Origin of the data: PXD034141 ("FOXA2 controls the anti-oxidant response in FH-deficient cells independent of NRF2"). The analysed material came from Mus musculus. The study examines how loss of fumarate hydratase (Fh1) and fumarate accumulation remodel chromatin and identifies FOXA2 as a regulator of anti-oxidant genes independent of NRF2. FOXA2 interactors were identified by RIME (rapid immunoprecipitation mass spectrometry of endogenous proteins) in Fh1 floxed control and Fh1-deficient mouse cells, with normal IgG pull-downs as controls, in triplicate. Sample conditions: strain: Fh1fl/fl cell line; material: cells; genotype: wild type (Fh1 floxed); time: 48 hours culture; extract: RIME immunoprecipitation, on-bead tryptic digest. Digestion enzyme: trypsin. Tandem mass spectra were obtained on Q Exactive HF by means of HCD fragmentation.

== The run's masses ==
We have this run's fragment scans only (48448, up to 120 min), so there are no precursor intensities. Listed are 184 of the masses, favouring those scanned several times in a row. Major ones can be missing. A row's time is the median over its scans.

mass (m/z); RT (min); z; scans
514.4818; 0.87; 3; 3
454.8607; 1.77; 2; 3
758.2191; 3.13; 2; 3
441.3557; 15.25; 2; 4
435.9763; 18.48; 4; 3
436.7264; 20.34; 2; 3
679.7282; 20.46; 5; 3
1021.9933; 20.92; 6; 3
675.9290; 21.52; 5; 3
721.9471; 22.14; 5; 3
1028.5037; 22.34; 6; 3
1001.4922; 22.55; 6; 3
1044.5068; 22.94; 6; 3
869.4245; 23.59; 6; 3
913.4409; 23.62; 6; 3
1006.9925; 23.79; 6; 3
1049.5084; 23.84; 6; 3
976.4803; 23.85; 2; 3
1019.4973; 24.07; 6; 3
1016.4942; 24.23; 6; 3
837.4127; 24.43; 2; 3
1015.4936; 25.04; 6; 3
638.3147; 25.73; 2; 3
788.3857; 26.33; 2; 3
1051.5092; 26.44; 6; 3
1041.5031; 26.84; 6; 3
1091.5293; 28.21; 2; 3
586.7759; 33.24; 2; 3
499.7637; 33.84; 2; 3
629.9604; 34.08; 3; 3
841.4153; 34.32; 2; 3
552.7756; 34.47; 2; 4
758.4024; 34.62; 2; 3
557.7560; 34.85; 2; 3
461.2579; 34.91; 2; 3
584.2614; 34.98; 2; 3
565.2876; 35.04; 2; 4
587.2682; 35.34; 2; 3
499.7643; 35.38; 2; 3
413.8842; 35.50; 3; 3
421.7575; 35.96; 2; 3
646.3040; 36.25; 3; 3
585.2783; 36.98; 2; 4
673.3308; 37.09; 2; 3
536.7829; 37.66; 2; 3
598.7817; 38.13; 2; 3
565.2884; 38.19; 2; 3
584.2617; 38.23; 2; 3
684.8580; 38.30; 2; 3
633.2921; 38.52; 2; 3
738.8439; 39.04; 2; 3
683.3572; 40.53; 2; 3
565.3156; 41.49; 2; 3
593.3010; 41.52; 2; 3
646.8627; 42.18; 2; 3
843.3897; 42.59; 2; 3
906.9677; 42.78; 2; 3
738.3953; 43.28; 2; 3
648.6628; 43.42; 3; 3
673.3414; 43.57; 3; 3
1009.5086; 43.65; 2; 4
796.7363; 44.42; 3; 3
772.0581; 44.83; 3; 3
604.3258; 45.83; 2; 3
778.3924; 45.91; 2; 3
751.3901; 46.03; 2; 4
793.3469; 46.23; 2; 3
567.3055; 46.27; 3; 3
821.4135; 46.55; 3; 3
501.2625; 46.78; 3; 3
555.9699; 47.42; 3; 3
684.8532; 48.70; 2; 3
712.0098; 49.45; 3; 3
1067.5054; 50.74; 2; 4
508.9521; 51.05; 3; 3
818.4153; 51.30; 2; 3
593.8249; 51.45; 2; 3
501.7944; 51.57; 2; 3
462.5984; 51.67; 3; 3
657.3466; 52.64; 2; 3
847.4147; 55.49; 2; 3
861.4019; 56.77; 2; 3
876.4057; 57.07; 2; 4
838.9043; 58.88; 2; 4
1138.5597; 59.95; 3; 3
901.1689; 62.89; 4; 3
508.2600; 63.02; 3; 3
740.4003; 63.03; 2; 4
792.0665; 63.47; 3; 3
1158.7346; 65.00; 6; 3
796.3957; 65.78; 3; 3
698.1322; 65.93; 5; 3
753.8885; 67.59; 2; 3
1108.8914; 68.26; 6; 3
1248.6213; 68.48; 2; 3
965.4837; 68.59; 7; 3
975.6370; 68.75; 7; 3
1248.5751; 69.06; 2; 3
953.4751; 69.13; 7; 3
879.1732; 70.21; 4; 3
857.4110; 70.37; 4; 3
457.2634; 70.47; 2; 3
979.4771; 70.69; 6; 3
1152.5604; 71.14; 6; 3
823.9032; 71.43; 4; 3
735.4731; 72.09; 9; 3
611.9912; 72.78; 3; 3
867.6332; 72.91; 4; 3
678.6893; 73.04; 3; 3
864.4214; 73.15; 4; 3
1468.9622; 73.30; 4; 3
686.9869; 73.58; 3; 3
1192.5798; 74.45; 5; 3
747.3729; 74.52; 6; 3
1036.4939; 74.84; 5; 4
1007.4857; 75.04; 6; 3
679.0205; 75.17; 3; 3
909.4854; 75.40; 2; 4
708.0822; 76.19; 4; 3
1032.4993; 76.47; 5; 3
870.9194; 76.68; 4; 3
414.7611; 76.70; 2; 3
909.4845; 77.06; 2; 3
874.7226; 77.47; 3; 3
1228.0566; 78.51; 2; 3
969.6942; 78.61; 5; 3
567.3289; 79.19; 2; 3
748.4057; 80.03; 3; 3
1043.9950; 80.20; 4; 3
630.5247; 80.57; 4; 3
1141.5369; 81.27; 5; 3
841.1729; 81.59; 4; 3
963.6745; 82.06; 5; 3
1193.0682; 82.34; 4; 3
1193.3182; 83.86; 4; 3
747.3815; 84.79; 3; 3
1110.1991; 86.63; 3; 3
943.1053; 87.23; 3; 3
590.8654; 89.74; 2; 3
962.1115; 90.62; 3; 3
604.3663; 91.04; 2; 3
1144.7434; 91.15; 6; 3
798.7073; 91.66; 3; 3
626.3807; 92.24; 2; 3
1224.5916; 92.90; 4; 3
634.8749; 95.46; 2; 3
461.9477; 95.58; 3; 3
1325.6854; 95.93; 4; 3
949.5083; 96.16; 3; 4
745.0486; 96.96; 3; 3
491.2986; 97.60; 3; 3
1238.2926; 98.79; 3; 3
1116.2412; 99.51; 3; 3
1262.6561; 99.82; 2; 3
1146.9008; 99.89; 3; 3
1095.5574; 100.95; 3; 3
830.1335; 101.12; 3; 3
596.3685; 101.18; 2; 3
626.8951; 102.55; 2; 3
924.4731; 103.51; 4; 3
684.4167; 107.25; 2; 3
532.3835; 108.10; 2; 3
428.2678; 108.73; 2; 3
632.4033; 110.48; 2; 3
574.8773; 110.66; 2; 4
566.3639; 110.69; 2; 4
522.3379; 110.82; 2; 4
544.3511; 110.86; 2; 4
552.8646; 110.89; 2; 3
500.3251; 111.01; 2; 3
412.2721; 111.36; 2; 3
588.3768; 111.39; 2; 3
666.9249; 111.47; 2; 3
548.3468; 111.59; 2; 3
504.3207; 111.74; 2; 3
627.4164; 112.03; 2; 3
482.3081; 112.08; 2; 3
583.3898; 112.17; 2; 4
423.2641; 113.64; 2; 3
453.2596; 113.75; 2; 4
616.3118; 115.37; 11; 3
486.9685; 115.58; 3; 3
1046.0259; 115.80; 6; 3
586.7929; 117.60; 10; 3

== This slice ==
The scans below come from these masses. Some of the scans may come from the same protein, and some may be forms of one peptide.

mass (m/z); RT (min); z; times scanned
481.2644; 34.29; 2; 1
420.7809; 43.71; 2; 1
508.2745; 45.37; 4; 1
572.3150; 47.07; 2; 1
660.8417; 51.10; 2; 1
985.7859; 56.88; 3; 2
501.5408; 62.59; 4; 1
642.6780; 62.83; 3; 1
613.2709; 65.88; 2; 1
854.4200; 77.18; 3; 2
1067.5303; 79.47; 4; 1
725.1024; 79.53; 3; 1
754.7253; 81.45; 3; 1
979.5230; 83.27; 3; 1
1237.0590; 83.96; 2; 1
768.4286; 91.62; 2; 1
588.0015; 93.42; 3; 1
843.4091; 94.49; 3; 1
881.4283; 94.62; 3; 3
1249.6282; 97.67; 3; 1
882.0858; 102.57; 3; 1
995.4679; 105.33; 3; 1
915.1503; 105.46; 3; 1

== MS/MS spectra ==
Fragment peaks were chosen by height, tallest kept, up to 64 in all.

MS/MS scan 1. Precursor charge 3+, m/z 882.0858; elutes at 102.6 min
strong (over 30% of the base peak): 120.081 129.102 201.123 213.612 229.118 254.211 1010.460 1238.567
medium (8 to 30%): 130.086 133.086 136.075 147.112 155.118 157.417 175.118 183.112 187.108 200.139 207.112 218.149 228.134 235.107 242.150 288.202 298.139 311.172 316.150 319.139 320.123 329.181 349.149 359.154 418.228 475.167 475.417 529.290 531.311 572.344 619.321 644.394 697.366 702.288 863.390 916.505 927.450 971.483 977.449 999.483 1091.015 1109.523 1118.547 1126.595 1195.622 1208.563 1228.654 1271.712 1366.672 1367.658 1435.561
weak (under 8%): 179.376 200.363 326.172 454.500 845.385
Sequence: N(deam)LSFNITEDELKEVFEDAMEIR picked at isotope +1 [80%]; or N(deam)LSFN(deam)ITEDELKEVFEDAMEIR [10%]
Assigned peaks (first sequence): 175.118 is y1, 288.202 is y2, 619.321 is y5, 863.390 is y7, 1010.460 is y8, 1109.523 is y9, 1238.567 is y10, 1366.672 is y11, 977.449 is y16^2+, 1091.015 is y18^2+, 229.118 is b2, 316.150 is b3, 845.385 is y7-H2O, 298.139 is b3-H2O, 201.123 is a2, 311.172 is int NIT-H2O, 329.181 is int NIT, 349.149 is int SFN, 475.167 is int TEDE, 120.081 is imm. F

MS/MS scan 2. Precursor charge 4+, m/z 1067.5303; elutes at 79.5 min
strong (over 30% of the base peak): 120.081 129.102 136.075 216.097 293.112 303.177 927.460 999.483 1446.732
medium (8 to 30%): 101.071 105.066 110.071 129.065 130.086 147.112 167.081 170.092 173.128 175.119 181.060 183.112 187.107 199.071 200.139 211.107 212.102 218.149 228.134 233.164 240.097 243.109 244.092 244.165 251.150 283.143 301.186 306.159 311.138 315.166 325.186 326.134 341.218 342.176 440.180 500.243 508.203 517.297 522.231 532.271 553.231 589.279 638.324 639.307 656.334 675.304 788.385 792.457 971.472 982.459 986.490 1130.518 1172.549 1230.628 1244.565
Sequence: VNHSEEAGALSPTSAEVRKTITVAGSFTSNHTTQTPEWPK picked at isotope +1 [20%]; or TNVANFPGHSGPIT(-h2o)SIAFSENGYYLATAADDSSVKLWDLR [10%]; or TNVANFPGHS(-h2o)GPITSIAFSENGYYLATAADDSSVKLWDLR [5%]; or TNVANFPGHSGPITS(-h2o)IAFSENGYYLATAADDSSVKLWDLR [5%]; or anything else [60%]
Assigned peaks (first sequence): 147.112 is y1, 244.165 is y2, 656.334 is y5, 986.490 is y8, 129.102 is y1-H2O, 130.086 is y1-NH3, 638.324 is y5-H2O, 639.307 is y5-NH3, 101.071 is imm. Q, 110.071 is imm. H, 120.081 is imm. F

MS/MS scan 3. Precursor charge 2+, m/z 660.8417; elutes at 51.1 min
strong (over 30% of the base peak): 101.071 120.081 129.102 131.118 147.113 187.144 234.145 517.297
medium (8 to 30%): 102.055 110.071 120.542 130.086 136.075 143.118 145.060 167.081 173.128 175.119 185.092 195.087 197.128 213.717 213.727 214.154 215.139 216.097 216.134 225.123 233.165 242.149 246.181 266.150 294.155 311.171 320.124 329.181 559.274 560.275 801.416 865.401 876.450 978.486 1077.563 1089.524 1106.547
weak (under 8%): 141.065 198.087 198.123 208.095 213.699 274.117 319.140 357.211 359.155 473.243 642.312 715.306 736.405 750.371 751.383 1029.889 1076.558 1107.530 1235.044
Sequence: TLQLDNNFEVK [99%]
Assigned peaks: 147.113 is y1, 246.181 is y2, 750.371 is y6, 865.401 is y7, 978.486 is y8, 1106.547 is y9, 215.139 is b2, 129.102 is y1-H2O, 130.086 is y1-NH3, 357.211 is y3-H2O, 1089.524 is y9-NH3, 197.128 is b2-H2O, 187.144 is a2, 101.071 is imm. Q, 102.055 is imm. E, 120.081 is imm. F

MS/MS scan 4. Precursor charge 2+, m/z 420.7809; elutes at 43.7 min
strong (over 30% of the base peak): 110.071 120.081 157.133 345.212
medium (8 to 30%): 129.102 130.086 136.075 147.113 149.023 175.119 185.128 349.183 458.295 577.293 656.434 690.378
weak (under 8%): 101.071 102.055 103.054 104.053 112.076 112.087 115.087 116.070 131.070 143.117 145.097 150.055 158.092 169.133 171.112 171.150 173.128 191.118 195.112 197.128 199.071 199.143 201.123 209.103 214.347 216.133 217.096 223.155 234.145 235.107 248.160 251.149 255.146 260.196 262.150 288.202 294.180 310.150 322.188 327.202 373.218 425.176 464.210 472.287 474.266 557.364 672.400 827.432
Sequence: ALVVLPTK [95%]
Assigned peaks: 147.113 is y1, 248.160 is y2, 345.212 is y3, 458.295 is y4, 557.364 is y5, 656.434 is y6, 185.128 is b2, 129.102 is y1-H2O, 130.086 is y1-NH3, 327.202 is y3-H2O, 157.133 is a2
Probable second peptide in the scan: FDTAHILDSSR/3 at m/z 421.21, with 175.119 is y1, 262.150 is y2, 349.183 is y3, 464.210 is y4, 577.293 is y5, 690.378 is y6, 827.432 is y7

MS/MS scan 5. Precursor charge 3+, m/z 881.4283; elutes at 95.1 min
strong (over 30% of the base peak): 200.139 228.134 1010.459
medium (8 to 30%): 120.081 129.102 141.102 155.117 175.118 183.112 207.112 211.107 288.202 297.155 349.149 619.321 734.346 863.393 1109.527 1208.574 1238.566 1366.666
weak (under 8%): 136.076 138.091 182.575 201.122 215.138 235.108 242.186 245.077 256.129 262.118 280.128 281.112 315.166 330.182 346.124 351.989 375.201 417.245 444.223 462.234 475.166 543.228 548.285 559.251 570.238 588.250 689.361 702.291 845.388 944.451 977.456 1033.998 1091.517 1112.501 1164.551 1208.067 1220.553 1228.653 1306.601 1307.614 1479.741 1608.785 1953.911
Sequence: NLSFNITEDELKEVFEDAMEIR [99%]
Assigned peaks: 175.118 is y1, 288.202 is y2, 417.245 is y3, 548.285 is y4, 619.321 is y5, 734.346 is y6, 863.393 is y7, 1010.459 is y8, 1109.527 is y9, 1238.566 is y10, 1366.666 is y11, 1479.741 is y12, 1608.785 is y13, 1953.911 is y16, 977.456 is y16^2+, 1033.998 is y17^2+, 1164.551 is y19^2+, 1208.067 is y20^2+, 228.134 is b2, 315.166 is b3, 462.234 is b4, 689.361 is b6, 845.388 is y7-H2O, 1091.517 is y9-H2O, 1220.553 is y10-H2O, 211.107 is b2-NH3, 297.155 is b3-H2O, 444.223 is b4-H2O, 559.251 is b5-NH3, 200.139 is a2, 183.112 is int LS-H2O, 201.122 is int LS, 207.112 is int SF-CO, 215.138 is int IT, 235.108 is int SF, 242.186 is int LK, 245.077 is int ED, 262.118 is int FN, 346.124 is int TED, 349.149 is int SFN, 375.201 is int FNI, 475.166 is int TEDE, 120.081 is imm. F, 1208.574 is y20^2+ isotope

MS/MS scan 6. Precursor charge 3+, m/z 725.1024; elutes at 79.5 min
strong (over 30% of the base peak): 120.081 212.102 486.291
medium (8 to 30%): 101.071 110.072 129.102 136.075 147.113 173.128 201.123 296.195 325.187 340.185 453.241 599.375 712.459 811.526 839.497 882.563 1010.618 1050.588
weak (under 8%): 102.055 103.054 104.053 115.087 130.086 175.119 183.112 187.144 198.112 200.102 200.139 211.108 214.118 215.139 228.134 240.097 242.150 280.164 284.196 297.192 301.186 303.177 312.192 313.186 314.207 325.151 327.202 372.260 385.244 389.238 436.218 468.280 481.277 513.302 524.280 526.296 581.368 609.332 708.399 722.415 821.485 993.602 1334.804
Sequence: VTIAQGGVLPNIQAVLLPK(glut)K [90%]
Assigned peaks: 147.113 is y1, 389.238 is y2, 486.291 is y3, 599.375 is y4, 712.459 is y5, 811.526 is y6, 882.563 is y7, 1010.618 is y8, 1334.804 is y11, 201.123 is b2, 314.207 is b3, 385.244 is b4, 513.302 is b5, 839.497 is b9, 1050.588 is b11, 129.102 is y1-H2O, 130.086 is y1-NH3, 468.280 is y3-H2O, 581.368 is y4-H2O, 993.602 is y8-NH3, 183.112 is b2-H2O, 296.195 is b3-H2O, 609.332 is b7-H2O, 708.399 is b8-H2O, 821.485 is b9-H2O, 173.128 is a2, 187.144 is int TI-CO, 200.102 is int AQ, 200.139 is int NI-CO, 212.102 is int PN, 214.118 is int GGV, 215.139 is int TI, 228.134 is int NI, 242.150 is int IQ, 284.196 is int AVL, 312.192 is int PK(glut)-CO, 313.186 is int IAQ, 325.187 is int LPN, 327.202 is int GGVL, 340.185 is int PK(glut), 453.241 is int PNIQ, 524.280 is int PNIQA, 101.071 is imm. Q

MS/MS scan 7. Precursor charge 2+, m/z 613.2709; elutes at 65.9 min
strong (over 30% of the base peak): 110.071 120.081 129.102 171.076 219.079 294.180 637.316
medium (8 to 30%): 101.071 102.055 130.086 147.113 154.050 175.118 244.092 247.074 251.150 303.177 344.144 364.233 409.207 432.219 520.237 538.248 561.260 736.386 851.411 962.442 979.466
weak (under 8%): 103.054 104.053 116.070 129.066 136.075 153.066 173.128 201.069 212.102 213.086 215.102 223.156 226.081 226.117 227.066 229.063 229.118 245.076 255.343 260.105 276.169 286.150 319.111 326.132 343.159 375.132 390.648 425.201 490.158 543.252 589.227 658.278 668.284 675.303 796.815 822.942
Sequence: (fo)-SMQDVVEDFK [80%]; or S(fo)MQDVVEDFK [5%]
Assigned peaks (first sequence): 147.113 is y1, 294.180 is y2, 409.207 is y3, 538.248 is y4, 637.316 is y5, 736.386 is y6, 851.411 is y7, 979.466 is y8, 247.074 is b2, 375.132 is b3, 490.158 is b4, 589.227 is b5, 129.102 is y1-H2O, 130.086 is y1-NH3, 276.169 is y2-H2O, 520.237 is y4-H2O, 962.442 is y8-NH3, 229.063 is b2-H2O, 219.079 is a2, 215.102 is int DV, 227.066 is int ED-H2O, 229.118 is int VE, 244.092 is int QD, 245.076 is int ED, 260.105 is int MQ, 326.132 is int VED-H2O, 343.159 is int QDV, 344.144 is int VED, 101.071 is imm. Q, 102.055 is imm. E, 104.053 is imm. M, 120.081 is imm. F

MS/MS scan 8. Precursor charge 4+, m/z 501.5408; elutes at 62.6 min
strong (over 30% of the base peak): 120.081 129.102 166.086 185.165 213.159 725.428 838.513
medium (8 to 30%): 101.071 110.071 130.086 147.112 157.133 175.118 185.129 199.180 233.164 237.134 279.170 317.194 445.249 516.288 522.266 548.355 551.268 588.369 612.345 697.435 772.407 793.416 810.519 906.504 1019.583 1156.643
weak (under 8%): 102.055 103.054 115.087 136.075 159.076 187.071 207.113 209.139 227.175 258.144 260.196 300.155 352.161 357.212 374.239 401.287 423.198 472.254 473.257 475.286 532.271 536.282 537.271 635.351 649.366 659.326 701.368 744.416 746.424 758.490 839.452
Sequence: IVLADVHVHILGSFQNIK [99%]
Assigned peaks: 147.112 is y1, 260.196 is y2, 374.239 is y3, 649.366 is y5, 793.416 is y7, 906.504 is y8, 1019.583 is y9, 1156.643 is y10, 746.424 is y13^2+, 839.452 is y15^2+, 213.159 is b2, 129.102 is y1-H2O, 130.086 is y1-NH3, 357.212 is y3-NH3, 185.165 is a2, 258.144 is int LGS, 300.155 is int LAD, 352.161 is int DVH, 423.198 is int ADVH, 473.257 is int VHVH, 101.071 is imm. Q, 110.071 is imm. H, 120.081 is imm. F

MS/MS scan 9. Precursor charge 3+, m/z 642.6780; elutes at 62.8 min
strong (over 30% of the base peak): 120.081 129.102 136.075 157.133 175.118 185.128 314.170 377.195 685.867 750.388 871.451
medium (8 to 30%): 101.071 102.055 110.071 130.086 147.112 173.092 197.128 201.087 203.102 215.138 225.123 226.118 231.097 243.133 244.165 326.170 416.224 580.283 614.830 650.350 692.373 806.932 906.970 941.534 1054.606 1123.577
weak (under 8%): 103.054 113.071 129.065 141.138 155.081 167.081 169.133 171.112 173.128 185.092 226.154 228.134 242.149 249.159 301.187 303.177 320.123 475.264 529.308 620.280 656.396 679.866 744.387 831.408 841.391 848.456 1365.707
Sequence: LAELEE(-h2o)ALQKAKQDMAR [70%]; or LAELEEALQKAKQD(-h2o)MAR [10%]; or anything else [20%]
Assigned peaks (first sequence): 175.118 is y1, 377.195 is y3, 620.280 is y5, 685.867 is y12^2+, 750.388 is y13^2+, 806.932 is y14^2+, 871.451 is y15^2+, 906.970 is y16^2+, 185.128 is b2, 314.170 is b3, 157.133 is a2, 101.071 is imm. Q, 102.055 is imm. E

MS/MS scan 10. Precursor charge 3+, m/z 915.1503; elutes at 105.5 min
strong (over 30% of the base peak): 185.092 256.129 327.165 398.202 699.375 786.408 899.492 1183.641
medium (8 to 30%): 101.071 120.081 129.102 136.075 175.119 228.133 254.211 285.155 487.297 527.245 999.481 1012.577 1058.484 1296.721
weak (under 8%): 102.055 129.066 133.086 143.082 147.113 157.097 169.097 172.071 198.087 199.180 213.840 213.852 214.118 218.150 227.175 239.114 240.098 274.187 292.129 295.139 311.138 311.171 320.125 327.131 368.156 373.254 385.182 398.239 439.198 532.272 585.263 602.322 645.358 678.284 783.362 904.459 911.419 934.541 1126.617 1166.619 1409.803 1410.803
Sequence: (ac)-AAAAAEQQQFYLLLGNLLSPDNVVR [99%]
Assigned peaks: 175.119 is y1, 274.187 is y2, 373.254 is y3, 487.297 is y4, 602.322 is y5, 699.375 is y6, 786.408 is y7, 899.492 is y8, 1012.577 is y9, 1126.617 is y10, 1183.641 is y11, 1296.721 is y12, 1409.803 is y13, 185.092 is b2, 256.129 is b3, 327.165 is b4, 398.202 is b5, 527.245 is b6, 783.362 is b8, 911.419 is b9, 1058.484 is b10, 1166.619 is y11-NH3, 157.097 is a2, 228.133 is a3, 143.082 is int AA, 172.071 is int GN, 199.180 is int LL-CO, 214.118 is int NV, 227.175 is int LL, 285.155 is int LGN, 311.138 is int FY, 327.131 is int PDN, 385.182 is int QQQ, 398.239 is int LLGN, 439.198 is int QFY, 101.071 is imm. Q, 102.055 is imm. E, 120.081 is imm. F, 136.075 is imm. Y, 1410.803 is y13 isotope

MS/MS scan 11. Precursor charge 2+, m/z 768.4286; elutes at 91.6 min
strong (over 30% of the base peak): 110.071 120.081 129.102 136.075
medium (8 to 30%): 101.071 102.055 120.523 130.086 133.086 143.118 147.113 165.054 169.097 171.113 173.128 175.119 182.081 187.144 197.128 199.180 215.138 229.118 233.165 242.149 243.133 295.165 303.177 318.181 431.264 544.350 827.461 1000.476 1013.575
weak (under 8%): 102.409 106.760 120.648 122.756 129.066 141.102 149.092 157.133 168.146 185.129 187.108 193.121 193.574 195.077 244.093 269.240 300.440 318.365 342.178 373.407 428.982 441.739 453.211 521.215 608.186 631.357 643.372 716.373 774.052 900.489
Sequence: AVFLLQNNLVELY [99%]
Assigned peaks: 182.081 is y1, 295.165 is y2, 171.113 is b2, 318.181 is b3, 431.264 is b4, 544.350 is b5, 900.489 is b8, 1013.575 is b9, 143.118 is a2, 342.178 is int NNL, 101.071 is imm. Q, 102.055 is imm. E, 120.081 is imm. F, 136.075 is imm. Y

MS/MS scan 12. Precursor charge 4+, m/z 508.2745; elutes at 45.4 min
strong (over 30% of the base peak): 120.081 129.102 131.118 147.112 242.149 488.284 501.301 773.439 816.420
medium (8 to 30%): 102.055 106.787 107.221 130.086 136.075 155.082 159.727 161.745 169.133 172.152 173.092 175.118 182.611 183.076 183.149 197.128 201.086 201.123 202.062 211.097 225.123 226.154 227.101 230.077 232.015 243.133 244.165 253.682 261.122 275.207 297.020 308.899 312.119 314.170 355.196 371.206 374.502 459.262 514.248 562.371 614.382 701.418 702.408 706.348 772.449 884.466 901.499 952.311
Sequence: KPYVVNDLEAEASLPEKK [99%]
Assigned peaks: 147.112 is y1, 275.207 is y2, 501.301 is y4, 614.382 is y5, 701.418 is y6, 772.449 is y7, 901.499 is y8, 226.154 is b2, 488.284 is b4, 816.420 is b7, 129.102 is y1-H2O, 130.086 is y1-NH3, 242.149 is y4-H2O^2+, 884.466 is y8-NH3, 371.206 is b3-H2O, 314.170 is int LEA, 355.196 is int PEK, 102.055 is imm. E, 136.075 is imm. Y

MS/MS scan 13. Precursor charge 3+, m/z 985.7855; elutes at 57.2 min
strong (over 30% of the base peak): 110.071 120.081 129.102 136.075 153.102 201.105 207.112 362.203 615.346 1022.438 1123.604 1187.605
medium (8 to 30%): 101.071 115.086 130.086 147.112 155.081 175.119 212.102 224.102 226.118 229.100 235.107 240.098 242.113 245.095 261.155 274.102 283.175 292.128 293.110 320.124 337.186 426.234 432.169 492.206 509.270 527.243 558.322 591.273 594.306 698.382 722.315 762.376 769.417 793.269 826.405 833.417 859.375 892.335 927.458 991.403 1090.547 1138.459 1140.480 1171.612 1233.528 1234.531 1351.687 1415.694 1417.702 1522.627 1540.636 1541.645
Sequence: AYEQVMHYPGGYGSPMPGSLAM(ox)GPVTNK [99%]
Assigned peaks: 147.112 is y1, 261.155 is y2, 362.203 is y3, 558.322 is y5, 615.346 is y6, 762.376 is y7, 833.417 is y8, 1090.547 is y11, 1187.605 is y12, 594.306 is y12^2+, 1415.694 is y14, 235.107 is b2, 492.206 is b4, 591.273 is b5, 722.315 is b6, 859.375 is b7, 1022.438 is b8, 1233.528 is b11, 1540.636 is b14, 129.102 is y1-H2O, 130.086 is y1-NH3, 698.382 is y7-CH4SO, 769.417 is y8-CH4SO, 1123.604 is y12-CH4SO, 1522.627 is b14-H2O, 207.112 is a2, 155.081 is int PG, 201.105 is int PM-CO, 212.102 is int PGG, 224.102 is int GSP-H2O, 229.100 is int PM, 242.113 is int GSP, 293.110 is int YE, 426.234 is int PGSLA, 432.169 is int MHY, 101.071 is imm. Q, 110.071 is imm. H, 136.075 is imm. Y, 1234.531 is b11 isotope, 1541.645 is b14 isotope

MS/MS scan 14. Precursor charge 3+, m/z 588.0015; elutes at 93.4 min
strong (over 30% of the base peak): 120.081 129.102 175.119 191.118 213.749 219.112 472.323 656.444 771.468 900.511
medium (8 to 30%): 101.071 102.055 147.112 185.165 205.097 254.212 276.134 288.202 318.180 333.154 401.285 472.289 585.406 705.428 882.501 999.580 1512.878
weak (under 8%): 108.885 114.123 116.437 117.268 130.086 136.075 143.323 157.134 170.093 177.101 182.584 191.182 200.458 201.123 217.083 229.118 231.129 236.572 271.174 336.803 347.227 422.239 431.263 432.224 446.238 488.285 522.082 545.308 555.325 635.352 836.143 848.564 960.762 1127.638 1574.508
Sequence: AFVLGFQVEDALALIR [99%]
Assigned peaks: 175.119 is y1, 288.202 is y2, 401.285 is y3, 472.323 is y4, 585.406 is y5, 656.444 is y6, 771.468 is y7, 900.511 is y8, 999.580 is y9, 1127.638 is y10, 219.112 is b2, 318.180 is b3, 431.263 is b4, 488.285 is b5, 635.352 is b6, 271.174 is y2-NH3, 882.501 is y8-H2O, 191.118 is a2, 177.101 is int GF-CO, 201.123 is int VE-CO, 205.097 is int GF, 229.118 is int VE, 276.134 is int FQ, 333.154 is int GFQ, 432.224 is int GFQV, 446.238 is int LGFQ, 101.071 is imm. Q, 102.055 is imm. E, 120.081 is imm. F

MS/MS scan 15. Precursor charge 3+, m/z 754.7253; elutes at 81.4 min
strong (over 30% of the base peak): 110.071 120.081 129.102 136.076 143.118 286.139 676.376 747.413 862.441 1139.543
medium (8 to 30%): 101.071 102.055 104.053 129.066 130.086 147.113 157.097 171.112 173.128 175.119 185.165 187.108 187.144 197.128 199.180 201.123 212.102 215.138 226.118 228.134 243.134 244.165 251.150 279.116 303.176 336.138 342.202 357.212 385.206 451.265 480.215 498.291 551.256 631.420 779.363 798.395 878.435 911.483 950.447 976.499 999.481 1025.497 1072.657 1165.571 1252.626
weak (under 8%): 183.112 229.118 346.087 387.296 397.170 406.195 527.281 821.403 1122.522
Sequence: GIDVQGVELVINYDAPQYLR [99%]
Assigned peaks: 175.119 is y1, 451.265 is y3, 676.376 is y5, 747.413 is y6, 862.441 is y7, 1025.497 is y8, 1139.543 is y9, 1252.626 is y10, 171.112 is b2, 286.139 is b3, 385.206 is b4, 798.395 is b8, 911.483 is b9, 1122.522 is y9-NH3, 143.118 is a2, 357.212 is a4, 129.102 is int GV-CO, 157.097 is int GV, 201.123 is int ID-CO, 215.138 is int EL-CO, 226.118 is int PQ, 228.134 is int VQ, 229.118 is int ID, 243.134 is int EL, 342.202 is int VEL, 101.071 is imm. Q, 102.055 is imm. E, 136.076 is imm. Y

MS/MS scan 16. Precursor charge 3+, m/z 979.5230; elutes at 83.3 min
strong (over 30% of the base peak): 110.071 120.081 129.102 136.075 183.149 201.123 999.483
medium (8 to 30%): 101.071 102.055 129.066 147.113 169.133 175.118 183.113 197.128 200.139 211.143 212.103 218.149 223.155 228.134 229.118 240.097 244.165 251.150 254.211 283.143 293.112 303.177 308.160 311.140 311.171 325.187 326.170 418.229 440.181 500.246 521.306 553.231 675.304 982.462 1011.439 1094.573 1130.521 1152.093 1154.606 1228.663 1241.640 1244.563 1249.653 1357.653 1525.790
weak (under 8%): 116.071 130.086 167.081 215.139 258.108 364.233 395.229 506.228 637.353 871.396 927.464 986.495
Sequence: EVPLPVNPILMAHGNISPSAYVLETFK [90%]
Assigned peaks: 147.113 is y1, 395.229 is y3, 637.353 is y5, 1154.606 is y10, 1241.640 is y11, 1525.790 is y14, 1094.573 is y20^2+, 1249.653 is y23^2+, 229.118 is b2, 326.170 is b3, 129.102 is y1-H2O, 130.086 is y1-NH3, 308.160 is b3-H2O, 102.055 is a1, 201.123 is a2, 311.171 is int PVN, 325.187 is int NPI, 521.306 is int PLPVN, 110.071 is imm. H, 120.081 is imm. F, 136.075 is imm. Y

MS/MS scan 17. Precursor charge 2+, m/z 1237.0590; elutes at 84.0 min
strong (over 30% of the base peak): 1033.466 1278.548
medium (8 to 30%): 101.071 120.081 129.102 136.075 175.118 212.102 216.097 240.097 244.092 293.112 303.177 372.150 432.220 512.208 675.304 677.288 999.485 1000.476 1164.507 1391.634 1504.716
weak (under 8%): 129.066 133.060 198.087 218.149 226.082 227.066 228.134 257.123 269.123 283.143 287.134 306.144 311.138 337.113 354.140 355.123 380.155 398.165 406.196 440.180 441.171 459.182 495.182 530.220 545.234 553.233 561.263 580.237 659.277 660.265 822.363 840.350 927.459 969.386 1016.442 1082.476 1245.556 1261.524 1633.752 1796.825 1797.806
Sequence: DQQSAFYEILNMPNFNEEQR [75%]; or anything else [25%]
Assigned peaks: 175.118 is y1, 303.177 is y2, 432.220 is y3, 561.263 is y4, 675.304 is y5, 1033.466 is y8, 1164.507 is y9, 1278.548 is y10, 1391.634 is y11, 1504.716 is y12, 1633.752 is y13, 1796.825 is y14, 244.092 is b2, 372.150 is b3, 459.182 is b4, 530.220 is b5, 677.288 is b6, 840.350 is b7, 969.386 is b8, 1082.476 is b9, 1016.442 is y8-NH3, 1261.524 is y10-NH3, 226.082 is b2-H2O, 227.066 is b2-NH3, 354.140 is b3-H2O, 355.123 is b3-NH3, 441.171 is b4-H2O, 512.208 is b5-H2O, 659.277 is b6-H2O, 660.265 is b6-NH3, 216.097 is a2, 212.102 is int PN, 228.134 is int LN, 257.123 is int QQ, 269.123 is int QSA-H2O, 283.143 is int FY-CO, 287.134 is int QSA, 293.112 is int YE, 306.144 is int SAF, 311.138 is int FY, 406.196 is int YEI, 440.180 is int FYE, 101.071 is imm. Q, 120.081 is imm. F, 136.075 is imm. Y

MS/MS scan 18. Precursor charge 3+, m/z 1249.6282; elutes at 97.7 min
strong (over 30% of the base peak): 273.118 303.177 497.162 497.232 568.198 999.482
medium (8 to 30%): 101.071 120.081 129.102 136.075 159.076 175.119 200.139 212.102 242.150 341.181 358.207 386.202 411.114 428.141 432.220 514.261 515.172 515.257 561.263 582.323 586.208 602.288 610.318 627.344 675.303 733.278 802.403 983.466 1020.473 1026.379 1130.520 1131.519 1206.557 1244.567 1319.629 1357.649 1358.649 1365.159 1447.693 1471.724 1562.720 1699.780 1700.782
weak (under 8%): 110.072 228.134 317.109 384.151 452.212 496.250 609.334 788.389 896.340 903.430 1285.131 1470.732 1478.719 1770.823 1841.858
Sequence: TGNLQLYDLASGTLLETIAAHDGALWSMSLSPDQR picked at isotope +2 [99%]
Assigned peaks: 175.119 is y1, 303.177 is y2, 515.257 is y4, 602.288 is y5, 802.403 is y7, 1020.473 is y9, 1206.557 is y10, 1319.629 is y11, 1447.693 is y13, 1562.720 is y14, 1699.780 is y15, 1770.823 is y16, 1841.858 is y17, 1285.131 is y24^2+, 159.076 is b2, 273.118 is b3, 386.202 is b4, 514.261 is b5, 627.344 is b6, 496.250 is b5-H2O, 497.232 is b5-NH3, 609.334 is b6-H2O, 610.318 is b6-NH3, 358.207 is a4, 200.139 is int NL-CO, 228.134 is int NL, 242.150 is int LQ, 101.071 is imm. Q, 110.072 is imm. H, 136.075 is imm. Y, 1700.782 is y15 isotope

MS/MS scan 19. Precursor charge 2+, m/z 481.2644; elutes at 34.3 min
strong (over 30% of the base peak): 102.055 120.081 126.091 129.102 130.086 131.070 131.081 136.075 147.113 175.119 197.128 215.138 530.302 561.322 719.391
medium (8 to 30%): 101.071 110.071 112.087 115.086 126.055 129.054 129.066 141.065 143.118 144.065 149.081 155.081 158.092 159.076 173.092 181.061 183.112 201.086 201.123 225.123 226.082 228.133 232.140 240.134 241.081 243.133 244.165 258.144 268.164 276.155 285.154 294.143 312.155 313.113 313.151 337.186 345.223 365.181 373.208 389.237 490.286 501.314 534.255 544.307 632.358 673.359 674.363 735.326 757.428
Sequence: ELSAATLEK [99%]
Assigned peaks: 147.113 is y1, 276.155 is y2, 389.237 is y3, 490.286 is y4, 561.322 is y5, 632.358 is y6, 719.391 is y7, 243.133 is b2, 129.102 is y1-H2O, 130.086 is y1-NH3, 258.144 is y2-H2O, 225.123 is b2-H2O, 312.155 is b3-H2O, 102.055 is a1, 215.138 is a2

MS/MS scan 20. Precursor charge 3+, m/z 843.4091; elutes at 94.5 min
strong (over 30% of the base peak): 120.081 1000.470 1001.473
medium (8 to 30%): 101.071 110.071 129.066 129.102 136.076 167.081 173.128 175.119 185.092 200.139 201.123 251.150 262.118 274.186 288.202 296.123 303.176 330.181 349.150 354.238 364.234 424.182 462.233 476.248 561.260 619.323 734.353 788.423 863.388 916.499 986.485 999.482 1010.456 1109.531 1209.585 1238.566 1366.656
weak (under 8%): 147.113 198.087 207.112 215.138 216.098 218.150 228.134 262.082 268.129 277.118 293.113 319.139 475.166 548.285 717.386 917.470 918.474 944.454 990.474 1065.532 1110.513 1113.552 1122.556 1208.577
Against scan 5, the neutral mass is about 114.06 Da lighter. Recurring here: scan 5's y4, y5, y6, y7, y8, y9, y10 and y11.
Sequence: LSFNITEDELKEVFEDAMEIR [99%]
Assigned peaks: 175.119 is y1, 288.202 is y2, 548.285 is y4, 619.323 is y5, 734.353 is y6, 863.388 is y7, 1010.456 is y8, 1109.531 is y9, 1238.566 is y10, 1366.656 is y11, 201.123 is b2, 462.233 is b4, 330.181 is b3-H2O, 173.128 is a2, 349.150 is int SFN, 475.166 is int TEDE, 476.248 is int FNIT, 120.081 is imm. F

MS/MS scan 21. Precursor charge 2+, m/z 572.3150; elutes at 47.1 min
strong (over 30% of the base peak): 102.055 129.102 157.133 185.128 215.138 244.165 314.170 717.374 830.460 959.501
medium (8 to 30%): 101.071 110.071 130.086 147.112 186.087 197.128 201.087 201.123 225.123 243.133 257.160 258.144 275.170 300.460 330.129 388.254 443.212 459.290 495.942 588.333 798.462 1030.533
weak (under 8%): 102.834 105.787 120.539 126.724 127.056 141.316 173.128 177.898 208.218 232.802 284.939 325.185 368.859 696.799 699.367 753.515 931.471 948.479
Sequence: LAELEEALQK [99%]
Assigned peaks: 147.112 is y1, 275.170 is y2, 388.254 is y3, 459.290 is y4, 588.333 is y5, 717.374 is y6, 830.460 is y7, 959.501 is y8, 1030.533 is y9, 185.128 is b2, 314.170 is b3, 129.102 is y1-H2O, 130.086 is y1-NH3, 257.160 is y2-H2O, 258.144 is y2-NH3, 699.367 is y6-H2O, 157.133 is a2, 201.087 is int AE, 215.138 is int EL-CO, 225.123 is int EL-H2O, 243.133 is int EL, 330.129 is int EEA, 443.212 is int AELE, 101.071 is imm. Q, 102.055 is imm. E

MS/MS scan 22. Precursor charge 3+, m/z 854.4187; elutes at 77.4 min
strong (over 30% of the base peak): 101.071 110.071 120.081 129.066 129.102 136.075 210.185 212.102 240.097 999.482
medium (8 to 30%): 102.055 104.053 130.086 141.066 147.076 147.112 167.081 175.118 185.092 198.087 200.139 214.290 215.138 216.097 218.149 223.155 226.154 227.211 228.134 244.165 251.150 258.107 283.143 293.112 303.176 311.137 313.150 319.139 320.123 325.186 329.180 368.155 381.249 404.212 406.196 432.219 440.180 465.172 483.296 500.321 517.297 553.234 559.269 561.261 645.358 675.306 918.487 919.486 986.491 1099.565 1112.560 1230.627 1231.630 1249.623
Sequence: TIATDPASIEGDTTSLPANGTSPQSK picked at isotope +2 [50%]; or KDLADTLNPLAENEESQQRSM(ox)R [10%]; or anything else [40%]
Assigned peaks (first sequence): 147.112 is y1, 986.491 is y10, 1099.565 is y11, 215.138 is b2, 999.482 is b10, 129.102 is y1-H2O, 130.086 is y1-NH3, 101.071 is imm. Q, 102.055 is imm. E

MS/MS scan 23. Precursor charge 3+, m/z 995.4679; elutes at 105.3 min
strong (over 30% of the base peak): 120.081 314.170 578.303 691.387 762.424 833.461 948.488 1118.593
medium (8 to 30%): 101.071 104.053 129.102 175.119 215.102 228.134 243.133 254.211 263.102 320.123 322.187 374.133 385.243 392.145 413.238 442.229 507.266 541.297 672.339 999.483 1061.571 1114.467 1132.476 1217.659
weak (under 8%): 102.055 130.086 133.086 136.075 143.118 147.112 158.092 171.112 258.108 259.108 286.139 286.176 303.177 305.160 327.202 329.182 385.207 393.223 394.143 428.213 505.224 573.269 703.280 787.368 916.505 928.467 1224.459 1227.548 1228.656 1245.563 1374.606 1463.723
Sequence: VDVVQMDEDTLEFDMVGIDAAIANAFR [99%]
Assigned peaks: 175.119 is y1, 322.187 is y2, 393.223 is y3, 507.266 is y4, 578.303 is y5, 691.387 is y6, 762.424 is y7, 833.461 is y8, 948.488 is y9, 1061.571 is y10, 1118.593 is y11, 1217.659 is y12, 1463.723 is y14, 215.102 is b2, 314.170 is b3, 413.238 is b4, 541.297 is b5, 672.339 is b6, 787.368 is b7, 1132.476 is b10, 1245.563 is b11, 1374.606 is b12, 158.092 is y1-NH3, 305.160 is y2-NH3, 1114.467 is b10-H2O, 1227.548 is b11-H2O, 286.176 is a3, 385.243 is a4, 143.118 is int GI-CO, 171.112 is int GI, 228.134 is int VQ, 243.133 is int LE, 258.108 is int DAA, 263.102 is int FD, 286.139 is int GID, 327.202 is int VVQ, 374.133 is int EFD-H2O, 385.207 is int VGID, 392.145 is int EFD, 394.143 is int FDM, 442.229 is int DVVQ, 505.224 is int LEFD, 101.071 is imm. Q, 102.055 is imm. E, 104.053 is imm. M, 120.081 is imm. F

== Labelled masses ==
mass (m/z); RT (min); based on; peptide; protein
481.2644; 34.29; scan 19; ELSAATLEK; Surf6
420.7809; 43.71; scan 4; ALVVLPTK; Ddx51
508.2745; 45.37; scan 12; KPYVVNDLEAEASLPEKK; Nop16
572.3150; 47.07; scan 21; LAELEEALQK; KRT5 of Homo sapiens (or a close relative), a contaminant
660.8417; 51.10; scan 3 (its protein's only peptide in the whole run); TLQLDNNFEVK; Prpf19 (rests on one peptide)
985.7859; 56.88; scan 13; AYEQVMHYPGGYGSPMPGSLAM(ox)GPVTNK; Foxa2
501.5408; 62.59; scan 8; IVLADVHVHILGSFQNIK; Pno1
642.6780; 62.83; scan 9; LAELEE(-h2o)ALQKAKQDMAR (uncertain); KRT5 of Homo sapiens (or a close relative), a contaminant, if the peptide is right
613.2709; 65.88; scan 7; (fo)-SMQDVVEDFK (site uncertain); -
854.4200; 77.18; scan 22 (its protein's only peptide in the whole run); TIATDPASIEGDTTSLPANGTSPQSK picked at isotope +2 (uncertain); Cep128, if the peptide is right (rests on one peptide)
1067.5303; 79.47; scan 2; VNHSEEAGALSPTSAEVRKTITVAGSFTSNHTTQTPEWPK picked at isotope +1 (only a guess); -
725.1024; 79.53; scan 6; VTIAQGGVLPNIQAVLLPK(glut)K; H2ax (or a close relative)
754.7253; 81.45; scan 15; GIDVQGVELVINYDAPQYLR; Ddx51
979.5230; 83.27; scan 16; EVPLPVNPILMAHGNISPSAYVLETFK; Wdr3
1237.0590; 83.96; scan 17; DQQSAFYEILNMPNFNEEQR (uncertain); -
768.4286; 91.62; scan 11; AVFLLQNNLVELY; Wdr3
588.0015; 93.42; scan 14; AFVLGFQVEDALALIR; Pno1
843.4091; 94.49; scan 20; LSFNITEDELKEVFEDAMEIR; Ncl
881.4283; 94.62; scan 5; NLSFNITEDELKEVFEDAMEIR; Ncl
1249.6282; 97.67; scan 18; TGNLQLYDLASGTLLETIAAHDGALWSMSLSPDQR picked at isotope +2; Wdr3
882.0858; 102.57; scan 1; N(deam)LSFNITEDELKEVFEDAMEIR picked at isotope +1 (uncertain); Ncl
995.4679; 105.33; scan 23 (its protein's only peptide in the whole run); VDVVQMDEDTLEFDMVGIDAAIANAFR; Polr1c (rests on one peptide)
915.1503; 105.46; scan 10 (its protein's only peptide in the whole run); (ac)-AAAAAEQQQFYLLLGNLLSPDNVVR; Ipo5 (rests on one peptide)

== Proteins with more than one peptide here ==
- Scans 1, 5 and 20: 2 peptides of Nucleolin (Ncl, P09405). These scans cover residues 401-422 of its 707 residues.
- Scans 4 and 15: 2 peptides of ATP-dependent RNA helicase DDX51 (Ddx51, Q6P9R1). These scans cover residues 256-263 and 541-560 of its 639 residues.
- Scans 8 and 14: 2 peptides of RNA-binding protein PNO1 (Pno1, Q9CPS7). These scans cover residues 135-150 and 198-215 of its 248 residues.
- Scans 11, 16 and 18: 3 peptides of WD repeat-containing protein 3 (Wdr3, Q8BHB4). These scans cover residues 379-391, 474-508 and 786-812 of its 942 residues.